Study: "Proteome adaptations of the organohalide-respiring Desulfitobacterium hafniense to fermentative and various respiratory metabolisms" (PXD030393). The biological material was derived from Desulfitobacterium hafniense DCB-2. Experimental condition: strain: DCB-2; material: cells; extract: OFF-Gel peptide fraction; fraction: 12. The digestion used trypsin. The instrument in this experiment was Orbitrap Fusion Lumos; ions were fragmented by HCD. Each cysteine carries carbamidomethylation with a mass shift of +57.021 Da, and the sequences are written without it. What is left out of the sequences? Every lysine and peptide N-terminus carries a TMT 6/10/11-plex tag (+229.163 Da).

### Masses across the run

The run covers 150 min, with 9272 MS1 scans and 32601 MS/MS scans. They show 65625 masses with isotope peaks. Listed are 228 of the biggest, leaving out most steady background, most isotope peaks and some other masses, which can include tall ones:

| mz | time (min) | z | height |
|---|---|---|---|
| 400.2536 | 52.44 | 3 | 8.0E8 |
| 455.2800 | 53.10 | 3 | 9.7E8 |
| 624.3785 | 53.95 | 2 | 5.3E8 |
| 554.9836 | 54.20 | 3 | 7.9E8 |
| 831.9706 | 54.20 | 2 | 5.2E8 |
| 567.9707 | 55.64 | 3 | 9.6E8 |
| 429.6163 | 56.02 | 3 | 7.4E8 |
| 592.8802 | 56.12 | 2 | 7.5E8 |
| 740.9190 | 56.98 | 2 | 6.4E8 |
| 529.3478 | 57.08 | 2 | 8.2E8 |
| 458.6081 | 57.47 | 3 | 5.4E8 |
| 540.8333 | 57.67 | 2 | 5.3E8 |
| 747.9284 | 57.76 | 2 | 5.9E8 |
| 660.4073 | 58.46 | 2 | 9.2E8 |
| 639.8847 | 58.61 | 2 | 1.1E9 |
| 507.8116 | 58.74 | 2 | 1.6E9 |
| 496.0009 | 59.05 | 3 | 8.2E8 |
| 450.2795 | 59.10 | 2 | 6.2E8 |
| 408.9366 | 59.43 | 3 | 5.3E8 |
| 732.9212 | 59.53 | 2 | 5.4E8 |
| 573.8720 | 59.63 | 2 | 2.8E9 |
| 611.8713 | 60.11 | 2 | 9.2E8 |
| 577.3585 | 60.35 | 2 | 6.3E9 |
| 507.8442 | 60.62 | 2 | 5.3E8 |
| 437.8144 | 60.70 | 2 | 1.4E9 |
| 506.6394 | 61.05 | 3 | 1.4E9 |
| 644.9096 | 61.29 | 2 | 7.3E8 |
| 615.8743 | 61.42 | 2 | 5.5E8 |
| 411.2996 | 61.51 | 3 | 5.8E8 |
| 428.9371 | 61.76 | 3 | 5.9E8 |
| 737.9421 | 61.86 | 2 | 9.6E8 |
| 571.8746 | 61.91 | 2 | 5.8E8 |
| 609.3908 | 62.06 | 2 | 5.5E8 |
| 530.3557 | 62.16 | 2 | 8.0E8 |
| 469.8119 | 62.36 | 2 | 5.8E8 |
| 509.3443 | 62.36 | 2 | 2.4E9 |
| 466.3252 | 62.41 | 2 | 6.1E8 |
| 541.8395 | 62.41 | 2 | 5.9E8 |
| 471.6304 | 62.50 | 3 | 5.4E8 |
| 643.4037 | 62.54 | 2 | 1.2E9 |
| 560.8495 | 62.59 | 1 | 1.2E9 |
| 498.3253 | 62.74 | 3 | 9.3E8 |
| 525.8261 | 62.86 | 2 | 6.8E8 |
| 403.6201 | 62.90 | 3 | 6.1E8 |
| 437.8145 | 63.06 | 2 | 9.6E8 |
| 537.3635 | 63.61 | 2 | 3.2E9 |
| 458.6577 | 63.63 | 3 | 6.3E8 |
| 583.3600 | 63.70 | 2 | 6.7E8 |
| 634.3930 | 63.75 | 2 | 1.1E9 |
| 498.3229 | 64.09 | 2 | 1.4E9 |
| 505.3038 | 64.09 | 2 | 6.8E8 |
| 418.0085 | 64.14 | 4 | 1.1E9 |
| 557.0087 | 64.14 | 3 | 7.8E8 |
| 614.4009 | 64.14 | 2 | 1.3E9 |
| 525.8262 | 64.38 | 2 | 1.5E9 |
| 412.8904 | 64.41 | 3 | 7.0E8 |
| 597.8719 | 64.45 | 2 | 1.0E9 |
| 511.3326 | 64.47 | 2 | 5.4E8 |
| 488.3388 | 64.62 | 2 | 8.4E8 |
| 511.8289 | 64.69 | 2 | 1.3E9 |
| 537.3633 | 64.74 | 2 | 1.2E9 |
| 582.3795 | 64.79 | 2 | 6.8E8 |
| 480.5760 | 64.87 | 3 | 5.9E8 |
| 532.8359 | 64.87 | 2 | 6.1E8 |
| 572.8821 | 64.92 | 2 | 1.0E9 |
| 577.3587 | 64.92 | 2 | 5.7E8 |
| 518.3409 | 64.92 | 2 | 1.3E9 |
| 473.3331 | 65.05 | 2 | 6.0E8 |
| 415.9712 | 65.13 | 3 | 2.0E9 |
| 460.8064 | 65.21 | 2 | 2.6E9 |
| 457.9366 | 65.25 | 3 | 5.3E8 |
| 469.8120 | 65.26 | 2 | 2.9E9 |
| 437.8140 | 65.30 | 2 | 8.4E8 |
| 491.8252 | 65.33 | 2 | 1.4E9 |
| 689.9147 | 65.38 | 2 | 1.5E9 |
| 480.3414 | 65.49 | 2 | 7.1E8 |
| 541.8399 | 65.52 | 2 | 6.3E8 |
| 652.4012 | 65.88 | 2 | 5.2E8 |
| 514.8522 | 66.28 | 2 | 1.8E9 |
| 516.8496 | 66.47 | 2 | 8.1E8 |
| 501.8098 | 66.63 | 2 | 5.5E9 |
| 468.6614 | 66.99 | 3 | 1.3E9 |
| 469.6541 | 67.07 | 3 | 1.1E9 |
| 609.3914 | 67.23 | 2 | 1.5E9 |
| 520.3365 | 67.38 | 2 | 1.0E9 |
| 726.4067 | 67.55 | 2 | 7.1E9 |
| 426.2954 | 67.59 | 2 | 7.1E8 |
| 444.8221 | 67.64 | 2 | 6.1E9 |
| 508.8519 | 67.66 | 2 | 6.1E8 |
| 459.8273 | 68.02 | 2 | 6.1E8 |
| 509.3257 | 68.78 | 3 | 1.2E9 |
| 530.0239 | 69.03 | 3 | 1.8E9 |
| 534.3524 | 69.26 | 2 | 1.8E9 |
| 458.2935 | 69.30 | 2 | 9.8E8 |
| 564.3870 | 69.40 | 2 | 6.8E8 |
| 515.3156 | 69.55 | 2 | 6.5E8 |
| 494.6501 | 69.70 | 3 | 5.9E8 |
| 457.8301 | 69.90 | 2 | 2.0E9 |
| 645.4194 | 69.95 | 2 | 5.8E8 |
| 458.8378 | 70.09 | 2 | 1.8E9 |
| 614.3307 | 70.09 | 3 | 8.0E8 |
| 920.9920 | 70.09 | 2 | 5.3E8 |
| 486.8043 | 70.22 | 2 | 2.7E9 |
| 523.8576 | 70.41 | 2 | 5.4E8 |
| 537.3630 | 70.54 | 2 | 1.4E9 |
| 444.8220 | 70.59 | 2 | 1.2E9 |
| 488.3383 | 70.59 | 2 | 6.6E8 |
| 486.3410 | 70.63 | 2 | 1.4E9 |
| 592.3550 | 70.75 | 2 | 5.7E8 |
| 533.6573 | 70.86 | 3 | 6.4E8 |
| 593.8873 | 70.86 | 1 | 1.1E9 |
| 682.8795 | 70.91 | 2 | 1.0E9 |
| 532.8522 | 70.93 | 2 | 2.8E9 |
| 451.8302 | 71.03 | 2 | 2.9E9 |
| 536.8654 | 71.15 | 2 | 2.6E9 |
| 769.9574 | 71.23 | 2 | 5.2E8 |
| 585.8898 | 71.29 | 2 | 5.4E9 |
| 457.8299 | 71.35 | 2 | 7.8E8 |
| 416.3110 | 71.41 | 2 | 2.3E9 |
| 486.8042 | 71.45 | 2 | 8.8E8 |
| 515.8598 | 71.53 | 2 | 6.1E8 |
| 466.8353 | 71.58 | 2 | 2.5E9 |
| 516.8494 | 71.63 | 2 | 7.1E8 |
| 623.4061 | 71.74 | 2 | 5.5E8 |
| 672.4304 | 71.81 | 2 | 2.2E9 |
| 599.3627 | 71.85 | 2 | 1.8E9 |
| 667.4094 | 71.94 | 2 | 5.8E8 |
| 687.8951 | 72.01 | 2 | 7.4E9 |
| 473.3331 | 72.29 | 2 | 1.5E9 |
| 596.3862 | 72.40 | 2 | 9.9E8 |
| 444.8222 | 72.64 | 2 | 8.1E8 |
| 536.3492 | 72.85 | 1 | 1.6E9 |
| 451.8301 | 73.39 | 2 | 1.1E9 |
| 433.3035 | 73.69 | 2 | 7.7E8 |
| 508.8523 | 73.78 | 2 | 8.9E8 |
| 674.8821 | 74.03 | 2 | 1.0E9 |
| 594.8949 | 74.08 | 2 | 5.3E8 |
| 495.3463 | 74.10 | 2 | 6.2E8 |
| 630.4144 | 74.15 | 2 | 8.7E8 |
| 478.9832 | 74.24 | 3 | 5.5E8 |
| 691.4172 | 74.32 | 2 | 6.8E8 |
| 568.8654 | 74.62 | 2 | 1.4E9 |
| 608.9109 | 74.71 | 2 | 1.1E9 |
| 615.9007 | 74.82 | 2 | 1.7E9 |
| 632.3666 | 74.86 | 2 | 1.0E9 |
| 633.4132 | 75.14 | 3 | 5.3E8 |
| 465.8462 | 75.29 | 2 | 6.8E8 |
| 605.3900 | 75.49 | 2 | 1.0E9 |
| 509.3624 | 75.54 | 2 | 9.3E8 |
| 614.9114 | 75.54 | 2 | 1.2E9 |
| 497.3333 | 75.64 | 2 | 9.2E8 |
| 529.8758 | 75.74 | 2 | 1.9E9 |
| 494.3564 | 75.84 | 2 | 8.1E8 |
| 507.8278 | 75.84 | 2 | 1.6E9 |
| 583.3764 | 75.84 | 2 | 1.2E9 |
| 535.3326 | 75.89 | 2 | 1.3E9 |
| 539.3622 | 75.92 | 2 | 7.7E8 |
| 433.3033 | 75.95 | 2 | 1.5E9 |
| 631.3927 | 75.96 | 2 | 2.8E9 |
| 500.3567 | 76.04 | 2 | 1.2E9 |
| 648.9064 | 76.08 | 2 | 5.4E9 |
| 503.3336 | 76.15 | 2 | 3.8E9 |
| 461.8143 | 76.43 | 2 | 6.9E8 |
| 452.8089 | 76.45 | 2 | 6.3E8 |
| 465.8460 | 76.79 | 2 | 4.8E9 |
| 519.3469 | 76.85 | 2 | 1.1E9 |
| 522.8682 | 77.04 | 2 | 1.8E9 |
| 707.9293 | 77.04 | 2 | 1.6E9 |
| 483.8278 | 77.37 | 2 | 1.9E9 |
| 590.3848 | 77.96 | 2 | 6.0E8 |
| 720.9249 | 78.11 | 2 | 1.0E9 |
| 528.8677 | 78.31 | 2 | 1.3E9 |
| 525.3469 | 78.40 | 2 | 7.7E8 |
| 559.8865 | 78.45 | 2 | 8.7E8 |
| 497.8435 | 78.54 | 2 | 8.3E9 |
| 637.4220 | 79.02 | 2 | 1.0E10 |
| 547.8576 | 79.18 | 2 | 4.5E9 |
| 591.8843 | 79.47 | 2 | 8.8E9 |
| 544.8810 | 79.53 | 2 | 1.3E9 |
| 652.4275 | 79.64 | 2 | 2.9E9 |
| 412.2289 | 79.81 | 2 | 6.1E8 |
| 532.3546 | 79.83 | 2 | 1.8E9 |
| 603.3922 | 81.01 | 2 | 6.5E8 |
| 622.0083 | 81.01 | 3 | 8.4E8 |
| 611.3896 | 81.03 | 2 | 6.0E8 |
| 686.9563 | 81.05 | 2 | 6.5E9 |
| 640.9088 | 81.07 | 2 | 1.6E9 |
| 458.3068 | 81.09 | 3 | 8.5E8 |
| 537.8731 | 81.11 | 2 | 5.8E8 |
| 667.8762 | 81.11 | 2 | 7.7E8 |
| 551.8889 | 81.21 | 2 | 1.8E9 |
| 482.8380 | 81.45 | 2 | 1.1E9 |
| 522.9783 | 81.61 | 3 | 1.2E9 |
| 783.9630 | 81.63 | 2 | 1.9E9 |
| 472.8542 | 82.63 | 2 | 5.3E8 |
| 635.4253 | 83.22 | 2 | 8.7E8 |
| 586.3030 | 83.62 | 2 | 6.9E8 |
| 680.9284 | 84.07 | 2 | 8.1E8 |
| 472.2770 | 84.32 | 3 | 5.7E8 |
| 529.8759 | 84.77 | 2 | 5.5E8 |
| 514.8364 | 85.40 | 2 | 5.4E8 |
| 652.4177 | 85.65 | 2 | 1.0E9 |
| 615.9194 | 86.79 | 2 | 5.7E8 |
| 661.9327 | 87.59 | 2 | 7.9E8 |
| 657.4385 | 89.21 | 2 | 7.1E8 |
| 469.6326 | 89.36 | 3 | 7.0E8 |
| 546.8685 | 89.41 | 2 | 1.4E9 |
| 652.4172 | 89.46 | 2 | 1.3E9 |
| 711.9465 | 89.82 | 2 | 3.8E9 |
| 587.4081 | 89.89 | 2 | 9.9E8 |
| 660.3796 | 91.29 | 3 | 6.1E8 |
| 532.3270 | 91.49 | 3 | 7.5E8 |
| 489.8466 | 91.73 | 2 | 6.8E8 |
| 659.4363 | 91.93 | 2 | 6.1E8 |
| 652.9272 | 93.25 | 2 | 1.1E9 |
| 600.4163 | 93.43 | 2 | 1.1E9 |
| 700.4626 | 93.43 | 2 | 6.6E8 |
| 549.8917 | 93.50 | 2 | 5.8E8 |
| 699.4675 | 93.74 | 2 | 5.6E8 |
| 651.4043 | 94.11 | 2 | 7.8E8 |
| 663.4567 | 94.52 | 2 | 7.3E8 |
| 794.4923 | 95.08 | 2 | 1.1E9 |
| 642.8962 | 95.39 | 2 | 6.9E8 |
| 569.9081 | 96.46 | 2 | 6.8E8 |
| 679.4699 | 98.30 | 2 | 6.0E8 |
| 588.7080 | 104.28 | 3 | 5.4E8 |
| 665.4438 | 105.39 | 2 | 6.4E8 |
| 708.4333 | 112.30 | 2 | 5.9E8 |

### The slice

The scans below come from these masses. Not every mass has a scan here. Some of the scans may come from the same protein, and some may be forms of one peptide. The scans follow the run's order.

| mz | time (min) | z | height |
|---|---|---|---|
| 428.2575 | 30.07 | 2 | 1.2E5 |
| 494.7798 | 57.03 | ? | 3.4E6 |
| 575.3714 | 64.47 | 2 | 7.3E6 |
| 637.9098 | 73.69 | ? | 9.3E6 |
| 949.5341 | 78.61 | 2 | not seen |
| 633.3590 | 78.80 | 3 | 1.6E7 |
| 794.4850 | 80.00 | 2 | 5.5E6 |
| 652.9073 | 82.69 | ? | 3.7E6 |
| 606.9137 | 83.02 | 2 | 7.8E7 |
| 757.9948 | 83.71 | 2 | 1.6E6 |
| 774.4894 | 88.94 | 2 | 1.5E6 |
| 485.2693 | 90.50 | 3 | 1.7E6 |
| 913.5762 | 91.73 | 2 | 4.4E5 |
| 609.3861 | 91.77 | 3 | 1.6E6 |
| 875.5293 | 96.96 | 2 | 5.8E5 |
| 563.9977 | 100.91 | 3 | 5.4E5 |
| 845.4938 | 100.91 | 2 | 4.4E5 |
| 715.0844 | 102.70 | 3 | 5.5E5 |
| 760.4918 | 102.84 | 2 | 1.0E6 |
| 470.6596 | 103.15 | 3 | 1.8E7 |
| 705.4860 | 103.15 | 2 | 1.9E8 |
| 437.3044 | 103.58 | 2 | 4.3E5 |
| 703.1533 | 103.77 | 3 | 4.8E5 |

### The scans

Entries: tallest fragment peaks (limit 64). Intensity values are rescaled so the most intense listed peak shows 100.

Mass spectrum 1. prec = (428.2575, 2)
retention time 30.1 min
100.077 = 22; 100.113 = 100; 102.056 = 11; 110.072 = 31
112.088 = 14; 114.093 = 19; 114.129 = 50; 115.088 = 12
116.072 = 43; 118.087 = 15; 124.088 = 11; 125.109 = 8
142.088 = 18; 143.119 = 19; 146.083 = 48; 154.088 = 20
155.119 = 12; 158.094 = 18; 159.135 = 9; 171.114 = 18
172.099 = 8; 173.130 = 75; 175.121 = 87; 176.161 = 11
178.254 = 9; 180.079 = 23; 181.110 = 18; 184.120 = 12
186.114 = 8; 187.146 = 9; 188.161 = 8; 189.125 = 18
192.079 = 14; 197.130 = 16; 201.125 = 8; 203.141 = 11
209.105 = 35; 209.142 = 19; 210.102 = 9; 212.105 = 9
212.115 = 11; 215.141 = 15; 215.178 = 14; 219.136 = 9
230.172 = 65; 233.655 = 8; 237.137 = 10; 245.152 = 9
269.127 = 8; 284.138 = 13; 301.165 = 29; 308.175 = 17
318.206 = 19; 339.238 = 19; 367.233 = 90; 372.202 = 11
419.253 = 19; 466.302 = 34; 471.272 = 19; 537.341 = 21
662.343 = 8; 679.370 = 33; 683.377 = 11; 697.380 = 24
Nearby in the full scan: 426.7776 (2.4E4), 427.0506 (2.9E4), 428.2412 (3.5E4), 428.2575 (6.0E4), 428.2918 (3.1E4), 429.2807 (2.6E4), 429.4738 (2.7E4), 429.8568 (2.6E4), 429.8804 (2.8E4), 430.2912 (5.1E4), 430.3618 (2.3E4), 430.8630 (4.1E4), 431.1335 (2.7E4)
Possible identities: unassigned

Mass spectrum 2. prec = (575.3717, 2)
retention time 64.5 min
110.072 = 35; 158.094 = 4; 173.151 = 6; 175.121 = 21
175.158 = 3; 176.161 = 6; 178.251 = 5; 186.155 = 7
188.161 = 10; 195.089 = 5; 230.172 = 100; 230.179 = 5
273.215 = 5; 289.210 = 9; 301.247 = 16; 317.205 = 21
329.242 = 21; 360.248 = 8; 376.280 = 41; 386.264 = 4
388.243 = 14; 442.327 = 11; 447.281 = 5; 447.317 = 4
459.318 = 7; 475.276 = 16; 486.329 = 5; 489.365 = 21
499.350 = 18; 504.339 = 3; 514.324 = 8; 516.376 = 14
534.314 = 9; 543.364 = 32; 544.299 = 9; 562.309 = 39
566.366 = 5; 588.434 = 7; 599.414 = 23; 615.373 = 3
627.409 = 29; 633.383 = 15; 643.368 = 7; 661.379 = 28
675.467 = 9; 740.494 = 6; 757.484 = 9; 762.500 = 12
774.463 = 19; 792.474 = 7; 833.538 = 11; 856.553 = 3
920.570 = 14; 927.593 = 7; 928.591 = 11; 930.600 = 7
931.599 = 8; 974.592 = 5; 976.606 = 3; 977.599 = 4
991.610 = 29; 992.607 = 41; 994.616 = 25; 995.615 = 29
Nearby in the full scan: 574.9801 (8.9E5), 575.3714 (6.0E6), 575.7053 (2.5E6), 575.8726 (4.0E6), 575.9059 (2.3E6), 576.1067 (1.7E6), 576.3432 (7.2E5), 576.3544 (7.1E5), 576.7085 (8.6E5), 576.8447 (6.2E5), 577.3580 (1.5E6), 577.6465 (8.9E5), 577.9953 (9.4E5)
Possible identities: {"SASSVLK": "almost certain"}
Protein: D-alanine--D-alanine ligase (ddl, B8FWD5)
Labelled peaks:
230.172  intact tag
289.210  a_1
317.205  b_1
360.248  a_2
376.280  y_1
388.243  b_2
447.281  a_3
475.276  b_3
489.365  y_2
534.314  a_4
544.299  b_4-H2O
562.309  b_4
566.366  p-H2O++
588.434  y_3
633.383  a_5
643.368  b_5-H2O
661.379  b_5
675.467  y_4
762.500  y_5
774.463  b_6
833.538  y_6

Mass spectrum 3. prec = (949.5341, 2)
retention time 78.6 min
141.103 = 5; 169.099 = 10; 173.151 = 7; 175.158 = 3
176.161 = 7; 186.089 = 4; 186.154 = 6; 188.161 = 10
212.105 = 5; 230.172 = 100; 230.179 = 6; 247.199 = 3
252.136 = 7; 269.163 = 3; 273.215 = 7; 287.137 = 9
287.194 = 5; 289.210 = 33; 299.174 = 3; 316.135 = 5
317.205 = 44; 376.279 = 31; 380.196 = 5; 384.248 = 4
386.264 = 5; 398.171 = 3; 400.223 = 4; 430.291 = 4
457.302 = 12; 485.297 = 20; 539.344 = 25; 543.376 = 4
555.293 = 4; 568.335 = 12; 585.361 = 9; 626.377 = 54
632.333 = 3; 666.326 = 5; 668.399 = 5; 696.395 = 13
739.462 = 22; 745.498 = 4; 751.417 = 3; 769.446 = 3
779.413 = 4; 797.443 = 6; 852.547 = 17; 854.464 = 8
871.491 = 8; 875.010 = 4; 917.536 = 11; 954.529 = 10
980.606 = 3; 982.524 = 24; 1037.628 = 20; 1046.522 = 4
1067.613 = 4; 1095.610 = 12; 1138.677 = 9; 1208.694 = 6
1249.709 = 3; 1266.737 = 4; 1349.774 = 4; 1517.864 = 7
Possible identities: {"SPAM(+15.99)QTGQLISYK": "almost certain"}
Protein: DUF3786 domain-containing protein (Dhaf_3721, B8FRH7)
Labelled peaks:
141.103  int(PA-CO)
169.099  int(PA)
186.089  int(GQ)
230.172  intact tag
287.137  int(QTG)
289.210  a_1
299.174  int(GQL)
316.135  int(PAM(+15.99))
317.205  b_1
376.279  y_1
386.264  a_2
400.223  int(TGQL)
457.302  a_3
485.297  b_3
539.344  y_2
568.335  b_4-CH4SO
626.377  y_3
632.333  b_4
696.395  b_5-CH4SO
739.462  y_4
797.443  b_6-CH4SO
852.547  y_5
854.464  b_7-CH4SO
917.536  p-CH4SO++
980.606  y_6
982.524  b_8-CH4SO
1037.628  y_7
1046.522  b_8
1095.610  b_9-CH4SO
1138.677  y_8
1208.694  b_10-CH4SO
1249.709  y_9-NH3
1266.737  y_9
1349.774  y_10-CH4SO
1517.864  y_12-CH4SO

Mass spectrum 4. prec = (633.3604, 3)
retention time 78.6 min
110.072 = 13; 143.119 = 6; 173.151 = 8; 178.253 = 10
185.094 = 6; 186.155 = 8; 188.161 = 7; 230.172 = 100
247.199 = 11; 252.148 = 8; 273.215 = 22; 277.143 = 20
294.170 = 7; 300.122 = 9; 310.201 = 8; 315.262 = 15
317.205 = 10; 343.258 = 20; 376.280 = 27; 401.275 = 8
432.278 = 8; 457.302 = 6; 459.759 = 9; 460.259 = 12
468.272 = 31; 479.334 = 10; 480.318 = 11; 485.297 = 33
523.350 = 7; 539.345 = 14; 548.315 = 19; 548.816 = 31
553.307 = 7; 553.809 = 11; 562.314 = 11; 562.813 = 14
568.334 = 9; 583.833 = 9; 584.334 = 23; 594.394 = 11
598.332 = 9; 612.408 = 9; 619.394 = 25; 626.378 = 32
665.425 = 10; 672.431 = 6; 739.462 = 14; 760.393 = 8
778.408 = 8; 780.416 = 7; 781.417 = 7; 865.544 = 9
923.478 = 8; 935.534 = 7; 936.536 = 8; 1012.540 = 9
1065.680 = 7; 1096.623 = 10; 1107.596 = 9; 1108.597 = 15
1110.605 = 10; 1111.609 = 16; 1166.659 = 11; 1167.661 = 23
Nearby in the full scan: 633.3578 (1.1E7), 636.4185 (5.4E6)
Same neutral mass as scan 3, at another charge and at about the same time. Shared peaks include that scan's b_1, b_3, y_1, y_2, y_3 and y_4.
Possible identities: {"SPAM(+15.99)QTGQLISYK": "almost certain"}
Protein: DUF3786 domain-containing protein (Dhaf_3721, B8FRH7)
Labelled peaks:
230.172  intact tag
317.205  b_1
376.280  y_1
457.302  a_3
485.297  b_3
539.345  y_2
568.334  b_4-CH4SO
626.378  y_3
739.462  y_4
760.393  b_5

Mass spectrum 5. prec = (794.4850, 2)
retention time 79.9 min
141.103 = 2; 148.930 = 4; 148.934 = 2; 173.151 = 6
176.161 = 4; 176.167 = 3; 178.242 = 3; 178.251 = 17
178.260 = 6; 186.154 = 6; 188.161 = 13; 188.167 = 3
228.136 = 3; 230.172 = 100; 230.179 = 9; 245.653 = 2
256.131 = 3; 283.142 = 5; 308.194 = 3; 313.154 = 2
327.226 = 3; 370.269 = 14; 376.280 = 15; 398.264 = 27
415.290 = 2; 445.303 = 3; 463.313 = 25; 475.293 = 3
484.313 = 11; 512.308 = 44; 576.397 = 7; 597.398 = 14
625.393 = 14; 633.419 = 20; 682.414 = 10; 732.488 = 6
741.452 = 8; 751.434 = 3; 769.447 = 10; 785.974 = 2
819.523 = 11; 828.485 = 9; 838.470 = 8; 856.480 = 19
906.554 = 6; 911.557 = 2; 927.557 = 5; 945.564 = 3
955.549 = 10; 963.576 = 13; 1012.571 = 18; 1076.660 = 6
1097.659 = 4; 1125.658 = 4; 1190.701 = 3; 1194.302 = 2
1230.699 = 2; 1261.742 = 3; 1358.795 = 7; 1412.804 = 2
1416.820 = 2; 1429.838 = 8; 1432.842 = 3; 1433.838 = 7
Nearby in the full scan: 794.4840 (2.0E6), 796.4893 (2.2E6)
Possible identities: {"PANLGSSVGISK": "almost certain"}
Protein: D-alanine--D-alanine ligase (ddl, B8FWD5)
Labelled peaks:
228.136  int(NL)
230.172  intact tag
327.226  b_1
370.269  a_2
376.280  y_1
398.264  b_2
445.303  y_2-H2O
463.313  y_2
484.313  a_3
512.308  b_3
576.397  y_3
597.398  a_4
625.393  b_4
633.419  y_4
682.414  b_5
732.488  y_5
741.452  a_6
751.434  b_6-H2O
769.447  b_6
785.974  p-NH3++
819.523  y_6
828.485  a_7
838.470  b_7-H2O
856.480  b_7
906.554  y_7
927.557  a_8
945.564  y_8-H2O
955.549  b_8
963.576  y_8
1012.571  b_9
1076.660  y_9
1097.659  a_10
1125.658  b_10
1190.701  y_10
1261.742  y_11

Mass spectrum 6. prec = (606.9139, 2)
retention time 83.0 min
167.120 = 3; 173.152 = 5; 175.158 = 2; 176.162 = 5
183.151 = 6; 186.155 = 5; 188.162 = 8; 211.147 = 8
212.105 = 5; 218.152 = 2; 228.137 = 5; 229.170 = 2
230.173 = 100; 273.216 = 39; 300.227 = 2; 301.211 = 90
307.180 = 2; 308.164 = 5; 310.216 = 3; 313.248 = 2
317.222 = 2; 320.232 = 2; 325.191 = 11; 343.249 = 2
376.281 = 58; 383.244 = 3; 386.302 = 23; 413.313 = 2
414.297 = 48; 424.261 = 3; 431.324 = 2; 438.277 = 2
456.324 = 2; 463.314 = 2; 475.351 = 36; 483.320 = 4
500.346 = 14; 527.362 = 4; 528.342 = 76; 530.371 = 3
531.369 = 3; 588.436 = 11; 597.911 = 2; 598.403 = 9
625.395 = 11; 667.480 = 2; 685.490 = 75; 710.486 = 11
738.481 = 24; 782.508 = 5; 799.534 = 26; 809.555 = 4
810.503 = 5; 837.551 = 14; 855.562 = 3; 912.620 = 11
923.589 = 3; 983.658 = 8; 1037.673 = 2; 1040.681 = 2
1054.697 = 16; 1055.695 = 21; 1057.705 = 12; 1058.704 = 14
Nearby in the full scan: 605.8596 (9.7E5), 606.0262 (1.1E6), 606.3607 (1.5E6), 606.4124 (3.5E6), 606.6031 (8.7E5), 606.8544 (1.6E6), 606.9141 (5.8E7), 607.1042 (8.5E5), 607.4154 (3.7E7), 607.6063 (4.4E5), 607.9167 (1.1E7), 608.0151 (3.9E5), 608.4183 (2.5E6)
Possible identities: {"AINPLVK": "almost certain"}
Protein: DUF3786 domain-containing protein (Dhaf_3721, B8FRH7)
Labelled peaks:
183.151  int(PL-CO)
211.147  int(PL)
212.105  int(NP)
228.137  int(IN)
230.173  intact tag
273.216  a_1
301.211  b_1
310.216  int(PLV)
325.191  int(INP)
343.249  y_4++
376.281  y_1
386.302  a_2
414.297  b_2
424.261  int(NPLV)
438.277  int(INPL)
475.351  y_2
500.346  a_3
528.342  b_3
588.436  y_3
597.911  p-H2O++
598.403  p-NH3++
625.395  b_4
667.480  y_4-H2O
685.490  y_4
710.486  a_5
738.481  b_5
782.508  y_5-NH3
799.534  y_5
809.555  a_6
837.551  b_6
912.620  y_6

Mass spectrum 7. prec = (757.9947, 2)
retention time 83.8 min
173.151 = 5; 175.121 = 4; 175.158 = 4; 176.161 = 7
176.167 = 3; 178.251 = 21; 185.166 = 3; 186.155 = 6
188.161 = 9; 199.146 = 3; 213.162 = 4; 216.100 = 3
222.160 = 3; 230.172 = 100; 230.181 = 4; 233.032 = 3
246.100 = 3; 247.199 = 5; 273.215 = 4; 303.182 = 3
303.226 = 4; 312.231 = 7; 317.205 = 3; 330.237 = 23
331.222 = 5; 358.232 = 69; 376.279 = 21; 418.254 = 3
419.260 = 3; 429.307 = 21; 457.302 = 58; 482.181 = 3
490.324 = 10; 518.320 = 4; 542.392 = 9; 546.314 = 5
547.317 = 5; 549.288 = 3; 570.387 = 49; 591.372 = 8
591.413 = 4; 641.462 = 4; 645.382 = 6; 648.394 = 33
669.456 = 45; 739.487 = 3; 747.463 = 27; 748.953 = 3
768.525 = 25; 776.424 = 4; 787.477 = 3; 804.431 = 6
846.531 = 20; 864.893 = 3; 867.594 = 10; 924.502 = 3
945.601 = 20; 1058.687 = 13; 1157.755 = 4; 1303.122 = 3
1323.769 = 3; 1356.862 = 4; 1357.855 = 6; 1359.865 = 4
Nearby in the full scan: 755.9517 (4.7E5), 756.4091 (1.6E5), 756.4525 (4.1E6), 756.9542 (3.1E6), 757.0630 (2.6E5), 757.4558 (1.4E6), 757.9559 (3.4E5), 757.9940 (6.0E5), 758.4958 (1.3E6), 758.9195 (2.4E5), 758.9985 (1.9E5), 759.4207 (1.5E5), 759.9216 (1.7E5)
Possible identities: {"QVIVVVGTNK": "almost certain"}
Protein: LUD domain-containing protein (Dhaf_0096, B8FY60)
Labelled peaks:
185.166  int(VI-CO)
199.146  int(VV)
213.162  int(VI)
216.100  int(TN)
230.172  intact tag
312.231  int(VIV)
330.237  a_1
358.232  b_1
376.279  y_1
429.307  a_2
457.302  b_2
490.324  y_2
542.392  a_3
570.387  b_3
591.372  y_3
641.462  a_4
648.394  y_4
669.456  b_4
747.463  y_5
768.525  b_5
846.531  y_6
867.594  b_6
945.601  y_7
1058.687  y_8
1157.755  y_9

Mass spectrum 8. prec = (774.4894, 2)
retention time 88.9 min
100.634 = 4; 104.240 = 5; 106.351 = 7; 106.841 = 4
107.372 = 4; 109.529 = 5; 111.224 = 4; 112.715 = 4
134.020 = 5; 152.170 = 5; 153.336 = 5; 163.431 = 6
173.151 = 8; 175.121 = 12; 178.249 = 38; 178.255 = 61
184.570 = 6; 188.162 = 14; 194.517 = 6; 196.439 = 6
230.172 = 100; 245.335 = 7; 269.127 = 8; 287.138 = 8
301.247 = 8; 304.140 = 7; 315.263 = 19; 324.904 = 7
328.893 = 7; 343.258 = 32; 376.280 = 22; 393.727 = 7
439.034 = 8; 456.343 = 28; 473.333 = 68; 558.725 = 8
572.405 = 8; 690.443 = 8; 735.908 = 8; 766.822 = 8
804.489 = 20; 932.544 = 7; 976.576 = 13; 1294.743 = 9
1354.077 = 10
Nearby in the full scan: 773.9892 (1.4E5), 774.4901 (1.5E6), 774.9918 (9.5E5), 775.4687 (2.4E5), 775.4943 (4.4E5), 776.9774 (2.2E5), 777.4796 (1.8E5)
Possible identities: {"LLYANTAVPK": "highly likely"}
Protein: Stage 0 sporulation protein A homolog (Dhaf_1561, B8FP86)
Labelled peaks:
230.172  intact tag
269.127  int(ANT-H2O)
287.138  int(ANT)
315.263  a_1
343.258  b_1
376.280  y_1
456.343  b_2
473.333  y_2
572.405  y_3
690.443  b_4
804.489  b_5
976.576  b_7

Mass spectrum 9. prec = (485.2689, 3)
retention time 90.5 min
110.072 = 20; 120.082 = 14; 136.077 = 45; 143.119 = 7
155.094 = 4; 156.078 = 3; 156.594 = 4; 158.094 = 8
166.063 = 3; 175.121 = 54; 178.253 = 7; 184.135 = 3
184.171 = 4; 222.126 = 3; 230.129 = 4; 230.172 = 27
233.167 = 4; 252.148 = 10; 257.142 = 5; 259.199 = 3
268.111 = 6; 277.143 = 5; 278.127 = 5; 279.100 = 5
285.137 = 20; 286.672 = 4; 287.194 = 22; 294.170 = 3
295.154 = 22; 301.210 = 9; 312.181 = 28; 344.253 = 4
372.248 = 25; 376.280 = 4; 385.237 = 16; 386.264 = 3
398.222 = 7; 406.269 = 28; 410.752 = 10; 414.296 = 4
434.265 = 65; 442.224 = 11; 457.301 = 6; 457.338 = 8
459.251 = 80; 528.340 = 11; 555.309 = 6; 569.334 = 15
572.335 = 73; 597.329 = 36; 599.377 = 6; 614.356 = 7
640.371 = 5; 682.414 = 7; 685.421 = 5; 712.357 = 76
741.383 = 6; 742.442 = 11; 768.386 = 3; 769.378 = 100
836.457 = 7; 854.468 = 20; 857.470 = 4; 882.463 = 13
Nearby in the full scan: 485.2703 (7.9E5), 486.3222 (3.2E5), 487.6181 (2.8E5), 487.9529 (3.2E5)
Possible identities: {"GFYDGIIFHR": "almost certain"}
Protein: Peptidyl-prolyl cis-trans isomerase (Dhaf_2997, B8FYU7)
Labelled peaks:
110.072  imm(H)
120.082  imm(F)
136.077  imm(Y)
156.594  y_2++
158.094  y_1-NH3
175.121  y_1
230.129  y_3++
230.172  intact tag
257.142  int(FH-CO)
259.199  a_1
279.100  int(YD)
285.137  int(FH)
286.672  y_4++
287.194  b_1
294.170  y_2-H2O
295.154  y_2-NH3
312.181  y_2
398.222  int(IFH)
406.269  a_2
434.265  b_2
442.224  y_3-NH3
459.251  y_3
555.309  y_4-NH3
569.334  a_3
572.335  y_4
597.329  b_3
685.421  y_5
712.357  b_4
741.383  a_5
742.442  y_6
769.378  b_5
854.468  a_6
857.470  y_7
882.463  b_6

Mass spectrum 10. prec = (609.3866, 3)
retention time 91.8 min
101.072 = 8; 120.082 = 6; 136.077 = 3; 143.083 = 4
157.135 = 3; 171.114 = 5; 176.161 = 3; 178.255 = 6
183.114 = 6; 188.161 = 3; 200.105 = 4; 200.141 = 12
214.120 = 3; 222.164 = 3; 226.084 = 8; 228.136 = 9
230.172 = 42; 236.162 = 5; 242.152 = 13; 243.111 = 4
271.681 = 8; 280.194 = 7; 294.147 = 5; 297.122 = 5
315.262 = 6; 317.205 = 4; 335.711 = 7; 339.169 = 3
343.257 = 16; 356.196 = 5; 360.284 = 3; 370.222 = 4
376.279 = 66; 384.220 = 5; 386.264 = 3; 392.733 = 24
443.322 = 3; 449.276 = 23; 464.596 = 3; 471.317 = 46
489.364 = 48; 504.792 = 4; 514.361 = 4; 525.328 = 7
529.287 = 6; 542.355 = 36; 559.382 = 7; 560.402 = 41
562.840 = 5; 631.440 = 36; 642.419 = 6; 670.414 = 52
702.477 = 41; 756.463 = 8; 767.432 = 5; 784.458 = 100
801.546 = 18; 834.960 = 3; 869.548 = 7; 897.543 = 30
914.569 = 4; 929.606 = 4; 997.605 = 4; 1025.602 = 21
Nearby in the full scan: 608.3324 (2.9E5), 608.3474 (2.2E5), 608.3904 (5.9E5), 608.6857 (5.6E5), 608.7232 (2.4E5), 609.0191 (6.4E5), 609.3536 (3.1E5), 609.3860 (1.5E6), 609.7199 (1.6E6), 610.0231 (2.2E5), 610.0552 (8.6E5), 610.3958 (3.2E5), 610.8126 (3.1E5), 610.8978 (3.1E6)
Possible identities: {"LQAQNLQVAAAIK": "almost certain"}
Protein: Flagellin (Dhaf_4167, B8FTT3)
Labelled peaks:
101.072  imm(Q)
143.083  int(AA)
171.114  int(VA)
200.105  int(QA)
200.141  int(NL-CO)
214.120  int(AAA)
228.136  int(NL)
230.172  intact tag
242.152  int(LQ)
243.111  int(QN)
315.262  a_1
343.257  b_1
356.196  int(QNL)
376.279  y_1
443.322  a_2
471.317  b_2
489.364  y_2
514.361  a_3
525.328  b_3-NH3
542.355  b_3
560.402  y_3
631.440  y_4
642.419  a_4
670.414  b_4
702.477  y_5
756.463  a_5
767.432  b_5-NH3
784.458  b_5
801.546  y_6
869.548  a_6
897.543  b_6
929.606  y_7
997.605  a_7
1025.602  b_7

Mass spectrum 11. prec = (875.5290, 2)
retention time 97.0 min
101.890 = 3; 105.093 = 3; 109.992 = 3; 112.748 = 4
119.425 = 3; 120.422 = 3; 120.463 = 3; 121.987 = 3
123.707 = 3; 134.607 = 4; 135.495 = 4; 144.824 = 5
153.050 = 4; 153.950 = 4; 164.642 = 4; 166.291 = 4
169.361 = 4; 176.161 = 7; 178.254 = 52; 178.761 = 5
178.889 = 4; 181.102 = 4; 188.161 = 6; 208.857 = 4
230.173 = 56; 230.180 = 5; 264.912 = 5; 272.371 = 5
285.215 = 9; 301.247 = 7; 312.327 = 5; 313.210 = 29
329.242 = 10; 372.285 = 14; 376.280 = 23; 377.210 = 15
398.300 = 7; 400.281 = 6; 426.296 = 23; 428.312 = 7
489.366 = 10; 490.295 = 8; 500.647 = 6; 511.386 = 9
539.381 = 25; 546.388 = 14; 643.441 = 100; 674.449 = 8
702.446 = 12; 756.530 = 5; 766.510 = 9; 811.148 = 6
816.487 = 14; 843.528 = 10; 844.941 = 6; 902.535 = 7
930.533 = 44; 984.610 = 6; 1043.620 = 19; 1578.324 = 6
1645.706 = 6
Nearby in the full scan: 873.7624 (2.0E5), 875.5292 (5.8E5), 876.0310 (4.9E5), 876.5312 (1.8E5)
Possible identities: {"M(+15.99)IIYNNIPGLK": "highly likely"}
Protein: Flagellin (Dhaf_4167, B8FTT3)
Labelled peaks:
230.173  intact tag
376.280  y_1
377.210  b_1
426.296  b_2-CH4SO
489.366  y_2
490.295  b_2
539.381  b_3-CH4SO
546.388  y_3
643.441  y_4
702.446  b_4-CH4SO
756.530  y_5
816.487  b_5-CH4SO
843.528  p-CH4SO++
930.533  b_6-CH4SO
984.610  y_7
1043.620  b_7-CH4SO

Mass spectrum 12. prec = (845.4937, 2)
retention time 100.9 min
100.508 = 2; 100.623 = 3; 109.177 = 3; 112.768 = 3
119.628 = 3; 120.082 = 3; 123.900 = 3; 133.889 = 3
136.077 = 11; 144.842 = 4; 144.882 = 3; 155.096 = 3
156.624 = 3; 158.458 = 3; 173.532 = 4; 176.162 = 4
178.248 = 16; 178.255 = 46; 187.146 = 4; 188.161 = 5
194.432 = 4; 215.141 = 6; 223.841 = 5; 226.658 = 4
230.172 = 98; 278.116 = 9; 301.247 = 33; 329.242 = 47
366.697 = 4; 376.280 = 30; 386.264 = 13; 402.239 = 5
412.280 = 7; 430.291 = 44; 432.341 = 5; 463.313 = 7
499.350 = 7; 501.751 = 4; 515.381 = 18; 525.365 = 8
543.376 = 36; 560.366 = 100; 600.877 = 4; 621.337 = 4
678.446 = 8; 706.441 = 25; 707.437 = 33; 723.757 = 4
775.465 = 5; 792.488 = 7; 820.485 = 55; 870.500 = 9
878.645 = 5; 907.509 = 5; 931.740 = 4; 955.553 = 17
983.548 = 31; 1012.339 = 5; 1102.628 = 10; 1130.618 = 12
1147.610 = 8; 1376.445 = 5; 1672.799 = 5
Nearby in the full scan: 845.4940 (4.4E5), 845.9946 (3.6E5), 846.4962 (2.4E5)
Possible identities: {"VTLYNYFPSK": "almost certain"}
Protein: Transcriptional regulator, TetR family (Dhaf_0907, B8FY83)
Labelled peaks:
120.082  imm(F)
136.077  imm(Y)
187.146  int(TL-CO)
215.141  int(TL)
230.172  intact tag
278.116  int(YN)
301.247  a_1
329.242  b_1
376.280  y_1
412.280  b_2-H2O
430.291  b_2
463.313  y_2
515.381  a_3
525.365  b_3-H2O
543.376  b_3
560.366  y_3
678.446  a_4
706.441  b_4
707.437  y_4
792.488  a_5
820.485  b_5
870.500  y_5
955.553  a_6
983.548  b_6
1102.628  a_7
1130.618  b_7
1147.610  y_7

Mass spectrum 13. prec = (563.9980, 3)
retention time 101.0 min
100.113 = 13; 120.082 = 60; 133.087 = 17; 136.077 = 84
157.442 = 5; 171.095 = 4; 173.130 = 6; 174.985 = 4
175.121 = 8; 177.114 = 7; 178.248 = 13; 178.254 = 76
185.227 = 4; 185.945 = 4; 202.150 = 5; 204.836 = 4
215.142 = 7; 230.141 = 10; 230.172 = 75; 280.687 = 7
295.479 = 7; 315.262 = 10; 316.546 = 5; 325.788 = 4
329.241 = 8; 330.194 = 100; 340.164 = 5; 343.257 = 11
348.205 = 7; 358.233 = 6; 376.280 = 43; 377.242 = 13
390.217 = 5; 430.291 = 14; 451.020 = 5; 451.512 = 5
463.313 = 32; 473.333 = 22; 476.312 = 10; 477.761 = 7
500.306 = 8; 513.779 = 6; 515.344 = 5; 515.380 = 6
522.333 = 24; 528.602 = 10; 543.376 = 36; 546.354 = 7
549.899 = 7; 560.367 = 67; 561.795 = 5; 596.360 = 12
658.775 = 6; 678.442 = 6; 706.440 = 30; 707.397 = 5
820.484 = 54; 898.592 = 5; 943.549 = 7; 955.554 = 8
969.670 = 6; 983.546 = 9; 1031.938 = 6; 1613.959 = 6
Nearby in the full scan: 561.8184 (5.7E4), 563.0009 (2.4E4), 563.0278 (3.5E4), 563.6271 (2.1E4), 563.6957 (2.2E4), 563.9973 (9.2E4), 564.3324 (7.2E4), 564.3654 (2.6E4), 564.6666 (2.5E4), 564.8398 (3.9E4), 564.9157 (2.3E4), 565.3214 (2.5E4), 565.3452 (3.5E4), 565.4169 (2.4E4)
The same neutral mass as scan 12, at another charge and at about the same time. Shared peaks include that scan's b_2, b_3, b_4, b_5, b_6, y_1, y_2 and y_3.
Possible identities: {"VTLYNYFPSK": "almost certain"}
Protein: Transcriptional regulator, TetR family (Dhaf_0907, B8FY83)
Labelled peaks:
120.082  imm(F)
136.077  imm(Y)
215.142  int(TL)
230.172  intact tag
280.687  y_3++
329.241  b_1
376.280  y_1
430.291  b_2
463.313  y_2
515.380  a_3
543.376  b_3
560.367  y_3
678.442  a_4
706.440  b_4
820.484  b_5
955.554  a_6
983.546  b_6

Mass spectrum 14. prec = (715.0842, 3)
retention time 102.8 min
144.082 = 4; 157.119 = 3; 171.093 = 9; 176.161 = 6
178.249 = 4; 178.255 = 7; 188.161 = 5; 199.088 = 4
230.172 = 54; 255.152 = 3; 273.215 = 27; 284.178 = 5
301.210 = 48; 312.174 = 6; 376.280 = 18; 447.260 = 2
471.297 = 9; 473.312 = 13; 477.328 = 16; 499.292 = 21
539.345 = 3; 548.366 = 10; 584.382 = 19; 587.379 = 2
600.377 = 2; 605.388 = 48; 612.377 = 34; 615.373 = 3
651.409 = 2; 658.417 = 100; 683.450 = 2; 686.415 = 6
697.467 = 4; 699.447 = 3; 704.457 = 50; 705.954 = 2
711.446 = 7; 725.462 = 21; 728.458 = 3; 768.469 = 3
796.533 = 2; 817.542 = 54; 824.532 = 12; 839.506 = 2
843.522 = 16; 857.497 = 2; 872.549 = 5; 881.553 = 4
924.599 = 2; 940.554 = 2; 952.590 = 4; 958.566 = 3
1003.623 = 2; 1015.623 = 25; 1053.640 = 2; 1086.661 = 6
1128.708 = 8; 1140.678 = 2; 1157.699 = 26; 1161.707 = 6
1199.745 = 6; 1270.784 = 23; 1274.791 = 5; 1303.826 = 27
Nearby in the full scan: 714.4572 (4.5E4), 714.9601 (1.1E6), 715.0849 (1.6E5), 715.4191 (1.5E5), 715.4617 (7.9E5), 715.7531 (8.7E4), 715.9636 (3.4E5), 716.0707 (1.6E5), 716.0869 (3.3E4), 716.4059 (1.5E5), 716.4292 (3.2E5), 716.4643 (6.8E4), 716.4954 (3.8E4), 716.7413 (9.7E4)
Possible identities: {"VAGTGISGLGSNTIFYK": "highly likely"}
Protein: Uncharacterized protein (Dhaf_3332, B8G2K0)
Labelled peaks:
230.172  intact tag
376.280  y_1
499.292  y_6-NH3++
539.345  y_2
587.379  a_5
615.373  b_5
686.415  y_3
728.458  b_6

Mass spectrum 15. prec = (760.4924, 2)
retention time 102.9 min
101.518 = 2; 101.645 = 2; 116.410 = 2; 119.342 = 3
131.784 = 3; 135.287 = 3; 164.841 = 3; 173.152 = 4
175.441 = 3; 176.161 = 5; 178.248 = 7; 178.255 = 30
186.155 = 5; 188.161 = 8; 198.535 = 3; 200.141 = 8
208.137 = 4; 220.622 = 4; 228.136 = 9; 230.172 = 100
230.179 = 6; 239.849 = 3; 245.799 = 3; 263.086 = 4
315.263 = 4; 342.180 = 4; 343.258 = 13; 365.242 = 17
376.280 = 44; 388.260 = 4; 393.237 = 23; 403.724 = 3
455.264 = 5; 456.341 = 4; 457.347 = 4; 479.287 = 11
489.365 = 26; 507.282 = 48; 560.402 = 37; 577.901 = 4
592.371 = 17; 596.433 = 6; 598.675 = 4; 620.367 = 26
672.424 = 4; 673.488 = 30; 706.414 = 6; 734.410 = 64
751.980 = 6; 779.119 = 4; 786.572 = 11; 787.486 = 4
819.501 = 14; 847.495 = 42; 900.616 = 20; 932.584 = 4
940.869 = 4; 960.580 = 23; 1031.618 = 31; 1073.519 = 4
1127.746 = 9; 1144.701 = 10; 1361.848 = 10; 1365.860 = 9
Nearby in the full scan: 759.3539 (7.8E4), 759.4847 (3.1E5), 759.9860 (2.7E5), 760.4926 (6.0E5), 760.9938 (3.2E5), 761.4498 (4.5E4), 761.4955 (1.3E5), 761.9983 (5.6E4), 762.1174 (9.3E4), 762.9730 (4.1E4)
Possible identities: {"YNINIIAIK": "almost certain"}
Protein: TrkA-N domain protein (Dhaf_1585, B8FPB0)
Labelled peaks:
200.141  int(NI-CO)
228.136  int(NI)
230.172  intact tag
342.180  int(NIN)
365.242  a_1
376.280  y_1
393.237  b_1
455.264  int(NINI)
479.287  a_2
489.365  y_2
507.282  b_2
560.402  y_3
592.371  a_3
620.367  b_3
673.488  y_4
706.414  a_4
734.410  b_4
751.980  p-NH3++
786.572  y_5
819.501  a_5
847.495  b_5
900.616  y_6
932.584  a_6
960.580  b_6
1031.618  b_7
1127.746  y_8
1144.701  b_8

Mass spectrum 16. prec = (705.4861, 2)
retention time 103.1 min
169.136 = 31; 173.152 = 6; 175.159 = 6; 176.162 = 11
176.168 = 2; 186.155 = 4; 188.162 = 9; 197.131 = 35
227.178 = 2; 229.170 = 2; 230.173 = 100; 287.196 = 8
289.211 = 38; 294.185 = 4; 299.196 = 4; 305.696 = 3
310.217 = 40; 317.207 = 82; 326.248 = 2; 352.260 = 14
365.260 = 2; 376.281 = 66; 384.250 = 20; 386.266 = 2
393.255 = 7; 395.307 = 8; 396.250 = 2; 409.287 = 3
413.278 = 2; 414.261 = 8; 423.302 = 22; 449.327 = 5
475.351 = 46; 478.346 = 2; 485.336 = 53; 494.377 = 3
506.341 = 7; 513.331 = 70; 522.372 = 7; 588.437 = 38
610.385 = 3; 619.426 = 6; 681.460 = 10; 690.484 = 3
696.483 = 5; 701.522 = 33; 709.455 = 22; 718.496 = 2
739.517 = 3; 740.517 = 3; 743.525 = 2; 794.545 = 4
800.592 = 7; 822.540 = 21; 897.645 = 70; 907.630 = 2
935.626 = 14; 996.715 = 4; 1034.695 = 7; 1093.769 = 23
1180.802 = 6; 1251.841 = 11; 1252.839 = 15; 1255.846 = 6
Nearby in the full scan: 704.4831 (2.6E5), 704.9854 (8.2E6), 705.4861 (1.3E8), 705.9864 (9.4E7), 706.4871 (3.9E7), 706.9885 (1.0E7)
Possible identities: {"SPVPVLLVK": "almost certain"}
Protein: UspA domain protein (Dhaf_0384, B8G1S8)
Labelled peaks:
169.136  int(PV-CO)
197.131  int(PV)
227.178  int(LL)
230.173  intact tag
289.211  a_1
294.185  int(PVP)
310.217  int(PVL)
317.207  b_1
326.248  int(VLL)
376.281  y_1
386.266  a_2
393.255  int(PVPV)
396.250  b_2-H2O
409.287  int(VPVL)
414.261  b_2
423.302  int(PVLL)
449.327  y_6++
475.351  y_2
485.336  a_3
506.341  int(PVPVL)
513.331  b_3
522.372  int(PVLLV)
588.437  y_3
610.385  b_4
619.426  int(PVPVLL)
681.460  a_5
696.483  p-H2O++
701.522  y_4
709.455  b_5
794.545  a_6
800.592  y_5
822.540  b_6
897.645  y_6
907.630  a_7
935.626  b_7
996.715  y_7
1034.695  b_8
1093.769  y_8

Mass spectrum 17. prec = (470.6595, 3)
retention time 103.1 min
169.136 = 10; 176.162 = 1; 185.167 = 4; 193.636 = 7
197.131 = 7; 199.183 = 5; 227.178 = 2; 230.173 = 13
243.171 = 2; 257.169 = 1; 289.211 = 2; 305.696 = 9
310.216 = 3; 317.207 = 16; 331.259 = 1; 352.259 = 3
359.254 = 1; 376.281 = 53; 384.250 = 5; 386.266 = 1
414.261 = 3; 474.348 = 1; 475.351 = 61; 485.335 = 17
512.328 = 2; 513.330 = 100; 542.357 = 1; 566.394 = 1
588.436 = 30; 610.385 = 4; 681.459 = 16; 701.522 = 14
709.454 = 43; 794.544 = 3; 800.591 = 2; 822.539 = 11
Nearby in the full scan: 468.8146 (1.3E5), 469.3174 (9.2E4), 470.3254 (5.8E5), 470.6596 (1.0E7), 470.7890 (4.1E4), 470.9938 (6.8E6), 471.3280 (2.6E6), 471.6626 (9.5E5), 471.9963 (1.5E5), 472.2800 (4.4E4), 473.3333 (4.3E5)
Same neutral mass as scan 16, in a different charge state and at about the same time. Shared peaks include scan 16's b_4, b_5, b_6, y_1, y_2, y_3, y_4 and y_5.
Possible identities: {"SPVPVLLVK": "almost certain"}
Protein: UspA domain protein (Dhaf_0384, B8G1S8)
Labelled peaks:
169.136  int(PV-CO)
197.131  int(PV)
199.183  int(LL-CO)
227.178  int(LL)
230.173  intact tag
289.211  a_1
310.216  int(PVL)
317.207  b_1
359.254  y_1-NH3
376.281  y_1
386.266  a_2
414.261  b_2
475.351  y_2
485.335  a_3
513.330  b_3
588.436  y_3
610.385  b_4
681.459  a_5
701.522  y_4
709.454  b_5
794.544  a_6
800.591  y_5
822.539  b_6

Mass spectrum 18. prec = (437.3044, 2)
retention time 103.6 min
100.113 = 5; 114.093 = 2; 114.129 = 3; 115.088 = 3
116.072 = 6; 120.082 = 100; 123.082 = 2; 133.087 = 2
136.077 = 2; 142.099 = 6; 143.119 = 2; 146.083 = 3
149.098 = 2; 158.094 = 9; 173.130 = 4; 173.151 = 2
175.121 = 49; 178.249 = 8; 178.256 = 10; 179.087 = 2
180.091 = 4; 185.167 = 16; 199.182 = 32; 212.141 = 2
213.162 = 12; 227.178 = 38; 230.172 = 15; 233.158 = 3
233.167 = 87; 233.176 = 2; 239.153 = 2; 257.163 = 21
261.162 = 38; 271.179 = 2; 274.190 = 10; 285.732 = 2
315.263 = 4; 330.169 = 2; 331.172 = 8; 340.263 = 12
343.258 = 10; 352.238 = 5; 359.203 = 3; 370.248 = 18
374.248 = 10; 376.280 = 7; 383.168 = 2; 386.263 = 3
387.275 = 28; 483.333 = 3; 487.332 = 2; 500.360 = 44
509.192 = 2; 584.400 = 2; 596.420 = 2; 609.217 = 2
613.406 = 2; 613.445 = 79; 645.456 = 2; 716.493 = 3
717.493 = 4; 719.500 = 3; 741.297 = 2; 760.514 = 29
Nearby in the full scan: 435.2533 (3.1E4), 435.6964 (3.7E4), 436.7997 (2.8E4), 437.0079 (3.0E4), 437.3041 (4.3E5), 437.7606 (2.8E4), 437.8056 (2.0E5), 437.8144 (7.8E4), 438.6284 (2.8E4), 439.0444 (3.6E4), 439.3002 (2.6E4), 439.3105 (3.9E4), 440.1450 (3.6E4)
Possible identities: none found

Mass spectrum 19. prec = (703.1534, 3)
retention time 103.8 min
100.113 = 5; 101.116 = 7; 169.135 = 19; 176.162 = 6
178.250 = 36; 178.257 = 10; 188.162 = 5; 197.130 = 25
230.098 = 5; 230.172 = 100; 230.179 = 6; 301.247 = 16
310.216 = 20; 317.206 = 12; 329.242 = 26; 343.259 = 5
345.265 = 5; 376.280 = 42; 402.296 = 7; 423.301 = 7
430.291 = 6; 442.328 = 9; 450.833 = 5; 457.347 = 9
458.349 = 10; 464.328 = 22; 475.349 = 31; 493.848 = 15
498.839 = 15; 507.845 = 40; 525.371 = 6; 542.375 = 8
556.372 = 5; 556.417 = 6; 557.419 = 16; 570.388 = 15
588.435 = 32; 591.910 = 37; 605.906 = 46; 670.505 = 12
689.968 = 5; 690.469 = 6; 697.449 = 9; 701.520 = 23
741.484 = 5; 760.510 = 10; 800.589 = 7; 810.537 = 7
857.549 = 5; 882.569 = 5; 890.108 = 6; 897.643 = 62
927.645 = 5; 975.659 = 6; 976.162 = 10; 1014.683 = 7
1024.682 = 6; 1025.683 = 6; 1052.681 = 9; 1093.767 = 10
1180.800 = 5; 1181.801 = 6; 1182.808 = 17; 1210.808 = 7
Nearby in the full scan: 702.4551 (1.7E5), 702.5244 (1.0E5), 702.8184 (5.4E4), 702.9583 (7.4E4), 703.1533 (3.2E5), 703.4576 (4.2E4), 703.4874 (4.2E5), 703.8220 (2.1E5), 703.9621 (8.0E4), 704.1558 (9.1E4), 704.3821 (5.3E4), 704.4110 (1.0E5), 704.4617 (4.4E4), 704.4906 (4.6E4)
Compared with scan 16, the neutral mass is about 697.48 Da heavier. Shared peaks include that scan's y_1, y_2, y_3, y_4, y_5, y_6 and y_8. Moved by the same mass: scan 16's b_1 to 1014.683 (b_5 here), b_3 to 1210.808 (b_7 here).
Possible identities: {"VLQKSPVPVLLVK": "almost certain"}
Protein: UspA domain protein (Dhaf_0384, B8G1S8)
Labelled peaks:
169.135  int(PV-CO)
197.130  int(PV)
230.172  intact tag
301.247  a_1
310.216  int(PVL)
329.242  b_1
376.280  y_1
423.301  int(PVLL)
442.328  b_2
464.328  b_4++
475.349  y_2
498.839  b_5-H2O++
507.845  b_5++
556.372  b_6++
570.388  b_3
588.435  y_3
605.906  b_7++
701.520  y_4
760.510  b_10++
800.589  y_5
890.108  y_12++
897.643  y_6
927.645  b_4
1014.683  b_5
1093.767  y_8
1180.800  y_9
1181.801  y_9 isotope
1182.808  a_7
1210.808  b_7

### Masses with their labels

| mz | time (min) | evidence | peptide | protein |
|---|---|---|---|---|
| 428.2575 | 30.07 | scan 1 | unassigned | - |
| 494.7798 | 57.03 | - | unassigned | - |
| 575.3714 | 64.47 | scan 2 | SASSVLK | ddl |
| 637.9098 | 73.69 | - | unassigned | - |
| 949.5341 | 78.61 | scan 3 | SPAM(+15.99)QTGQLISYK | DUF3786 domain-containing protein (B8FRH7) |
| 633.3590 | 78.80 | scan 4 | SPAM(+15.99)QTGQLISYK | DUF3786 domain-containing protein (B8FRH7) |
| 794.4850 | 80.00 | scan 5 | PANLGSSVGISK | ddl |
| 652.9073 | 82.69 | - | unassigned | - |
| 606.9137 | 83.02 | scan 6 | AINPLVK | DUF3786 domain-containing protein (B8FRH7) |
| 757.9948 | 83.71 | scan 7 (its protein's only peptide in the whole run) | QVIVVVGTNK | LUD domain-containing protein (B8FY60) (rests on one peptide) |
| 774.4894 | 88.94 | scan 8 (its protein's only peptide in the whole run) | LLYANTAVPK | Stage 0 sporulation protein A homolog (B8FP86) (rests on one peptide) |
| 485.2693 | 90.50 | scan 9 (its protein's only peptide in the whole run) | GFYDGIIFHR | Peptidyl-prolyl cis-trans isomerase (B8FYU7) (rests on one peptide) |
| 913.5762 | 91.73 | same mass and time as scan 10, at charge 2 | LQAQNLQVAAAIK | Flagellin (B8FTT3) |
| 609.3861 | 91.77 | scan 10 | LQAQNLQVAAAIK | Flagellin (B8FTT3) |
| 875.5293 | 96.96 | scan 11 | M(+15.99)IIYNNIPGLK | Flagellin (B8FTT3) |
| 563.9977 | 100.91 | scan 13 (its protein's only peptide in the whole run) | VTLYNYFPSK | Transcriptional regulator, TetR family (B8FY83) (rests on one peptide) |
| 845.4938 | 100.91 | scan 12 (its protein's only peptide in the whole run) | VTLYNYFPSK | Transcriptional regulator, TetR family (B8FY83) (rests on one peptide) |
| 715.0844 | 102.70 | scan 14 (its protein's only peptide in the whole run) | VAGTGISGLGSNTIFYK | Uncharacterized protein (B8G2K0) (rests on one peptide) |
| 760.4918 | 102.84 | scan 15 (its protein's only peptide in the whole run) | YNINIIAIK | TrkA-N domain protein (B8FPB0) (rests on one peptide) |
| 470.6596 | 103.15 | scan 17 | SPVPVLLVK | UspA domain protein (B8G1S8) |
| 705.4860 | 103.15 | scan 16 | SPVPVLLVK | UspA domain protein (B8G1S8) |
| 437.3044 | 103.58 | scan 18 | unassigned | - |
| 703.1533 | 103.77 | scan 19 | VLQKSPVPVLLVK | UspA domain protein (B8G1S8) |

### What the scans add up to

- Scans 2 and 5: 2 peptides of D-alanine--D-alanine ligase (ddl, B8FWD5). These scans cover residues 23-29 and 184-195 of its 361 residues.
- Scans 3, 4 and 6: 2 peptides of DUF3786 domain-containing protein (Dhaf_3721, B8FRH7). These scans cover residues 79-91 and 107-113 of its 200 residues.
- Scans 10 and 11: 2 peptides of Flagellin (Dhaf_4167, B8FTT3). These scans cover residues 1-11 and 791-803 of its 984 residues.
- Scans 16, 17 and 19: 2 peptides of UspA domain protein (Dhaf_0384, B8G1S8). These scans cover residues 130-142 of its 142 residues.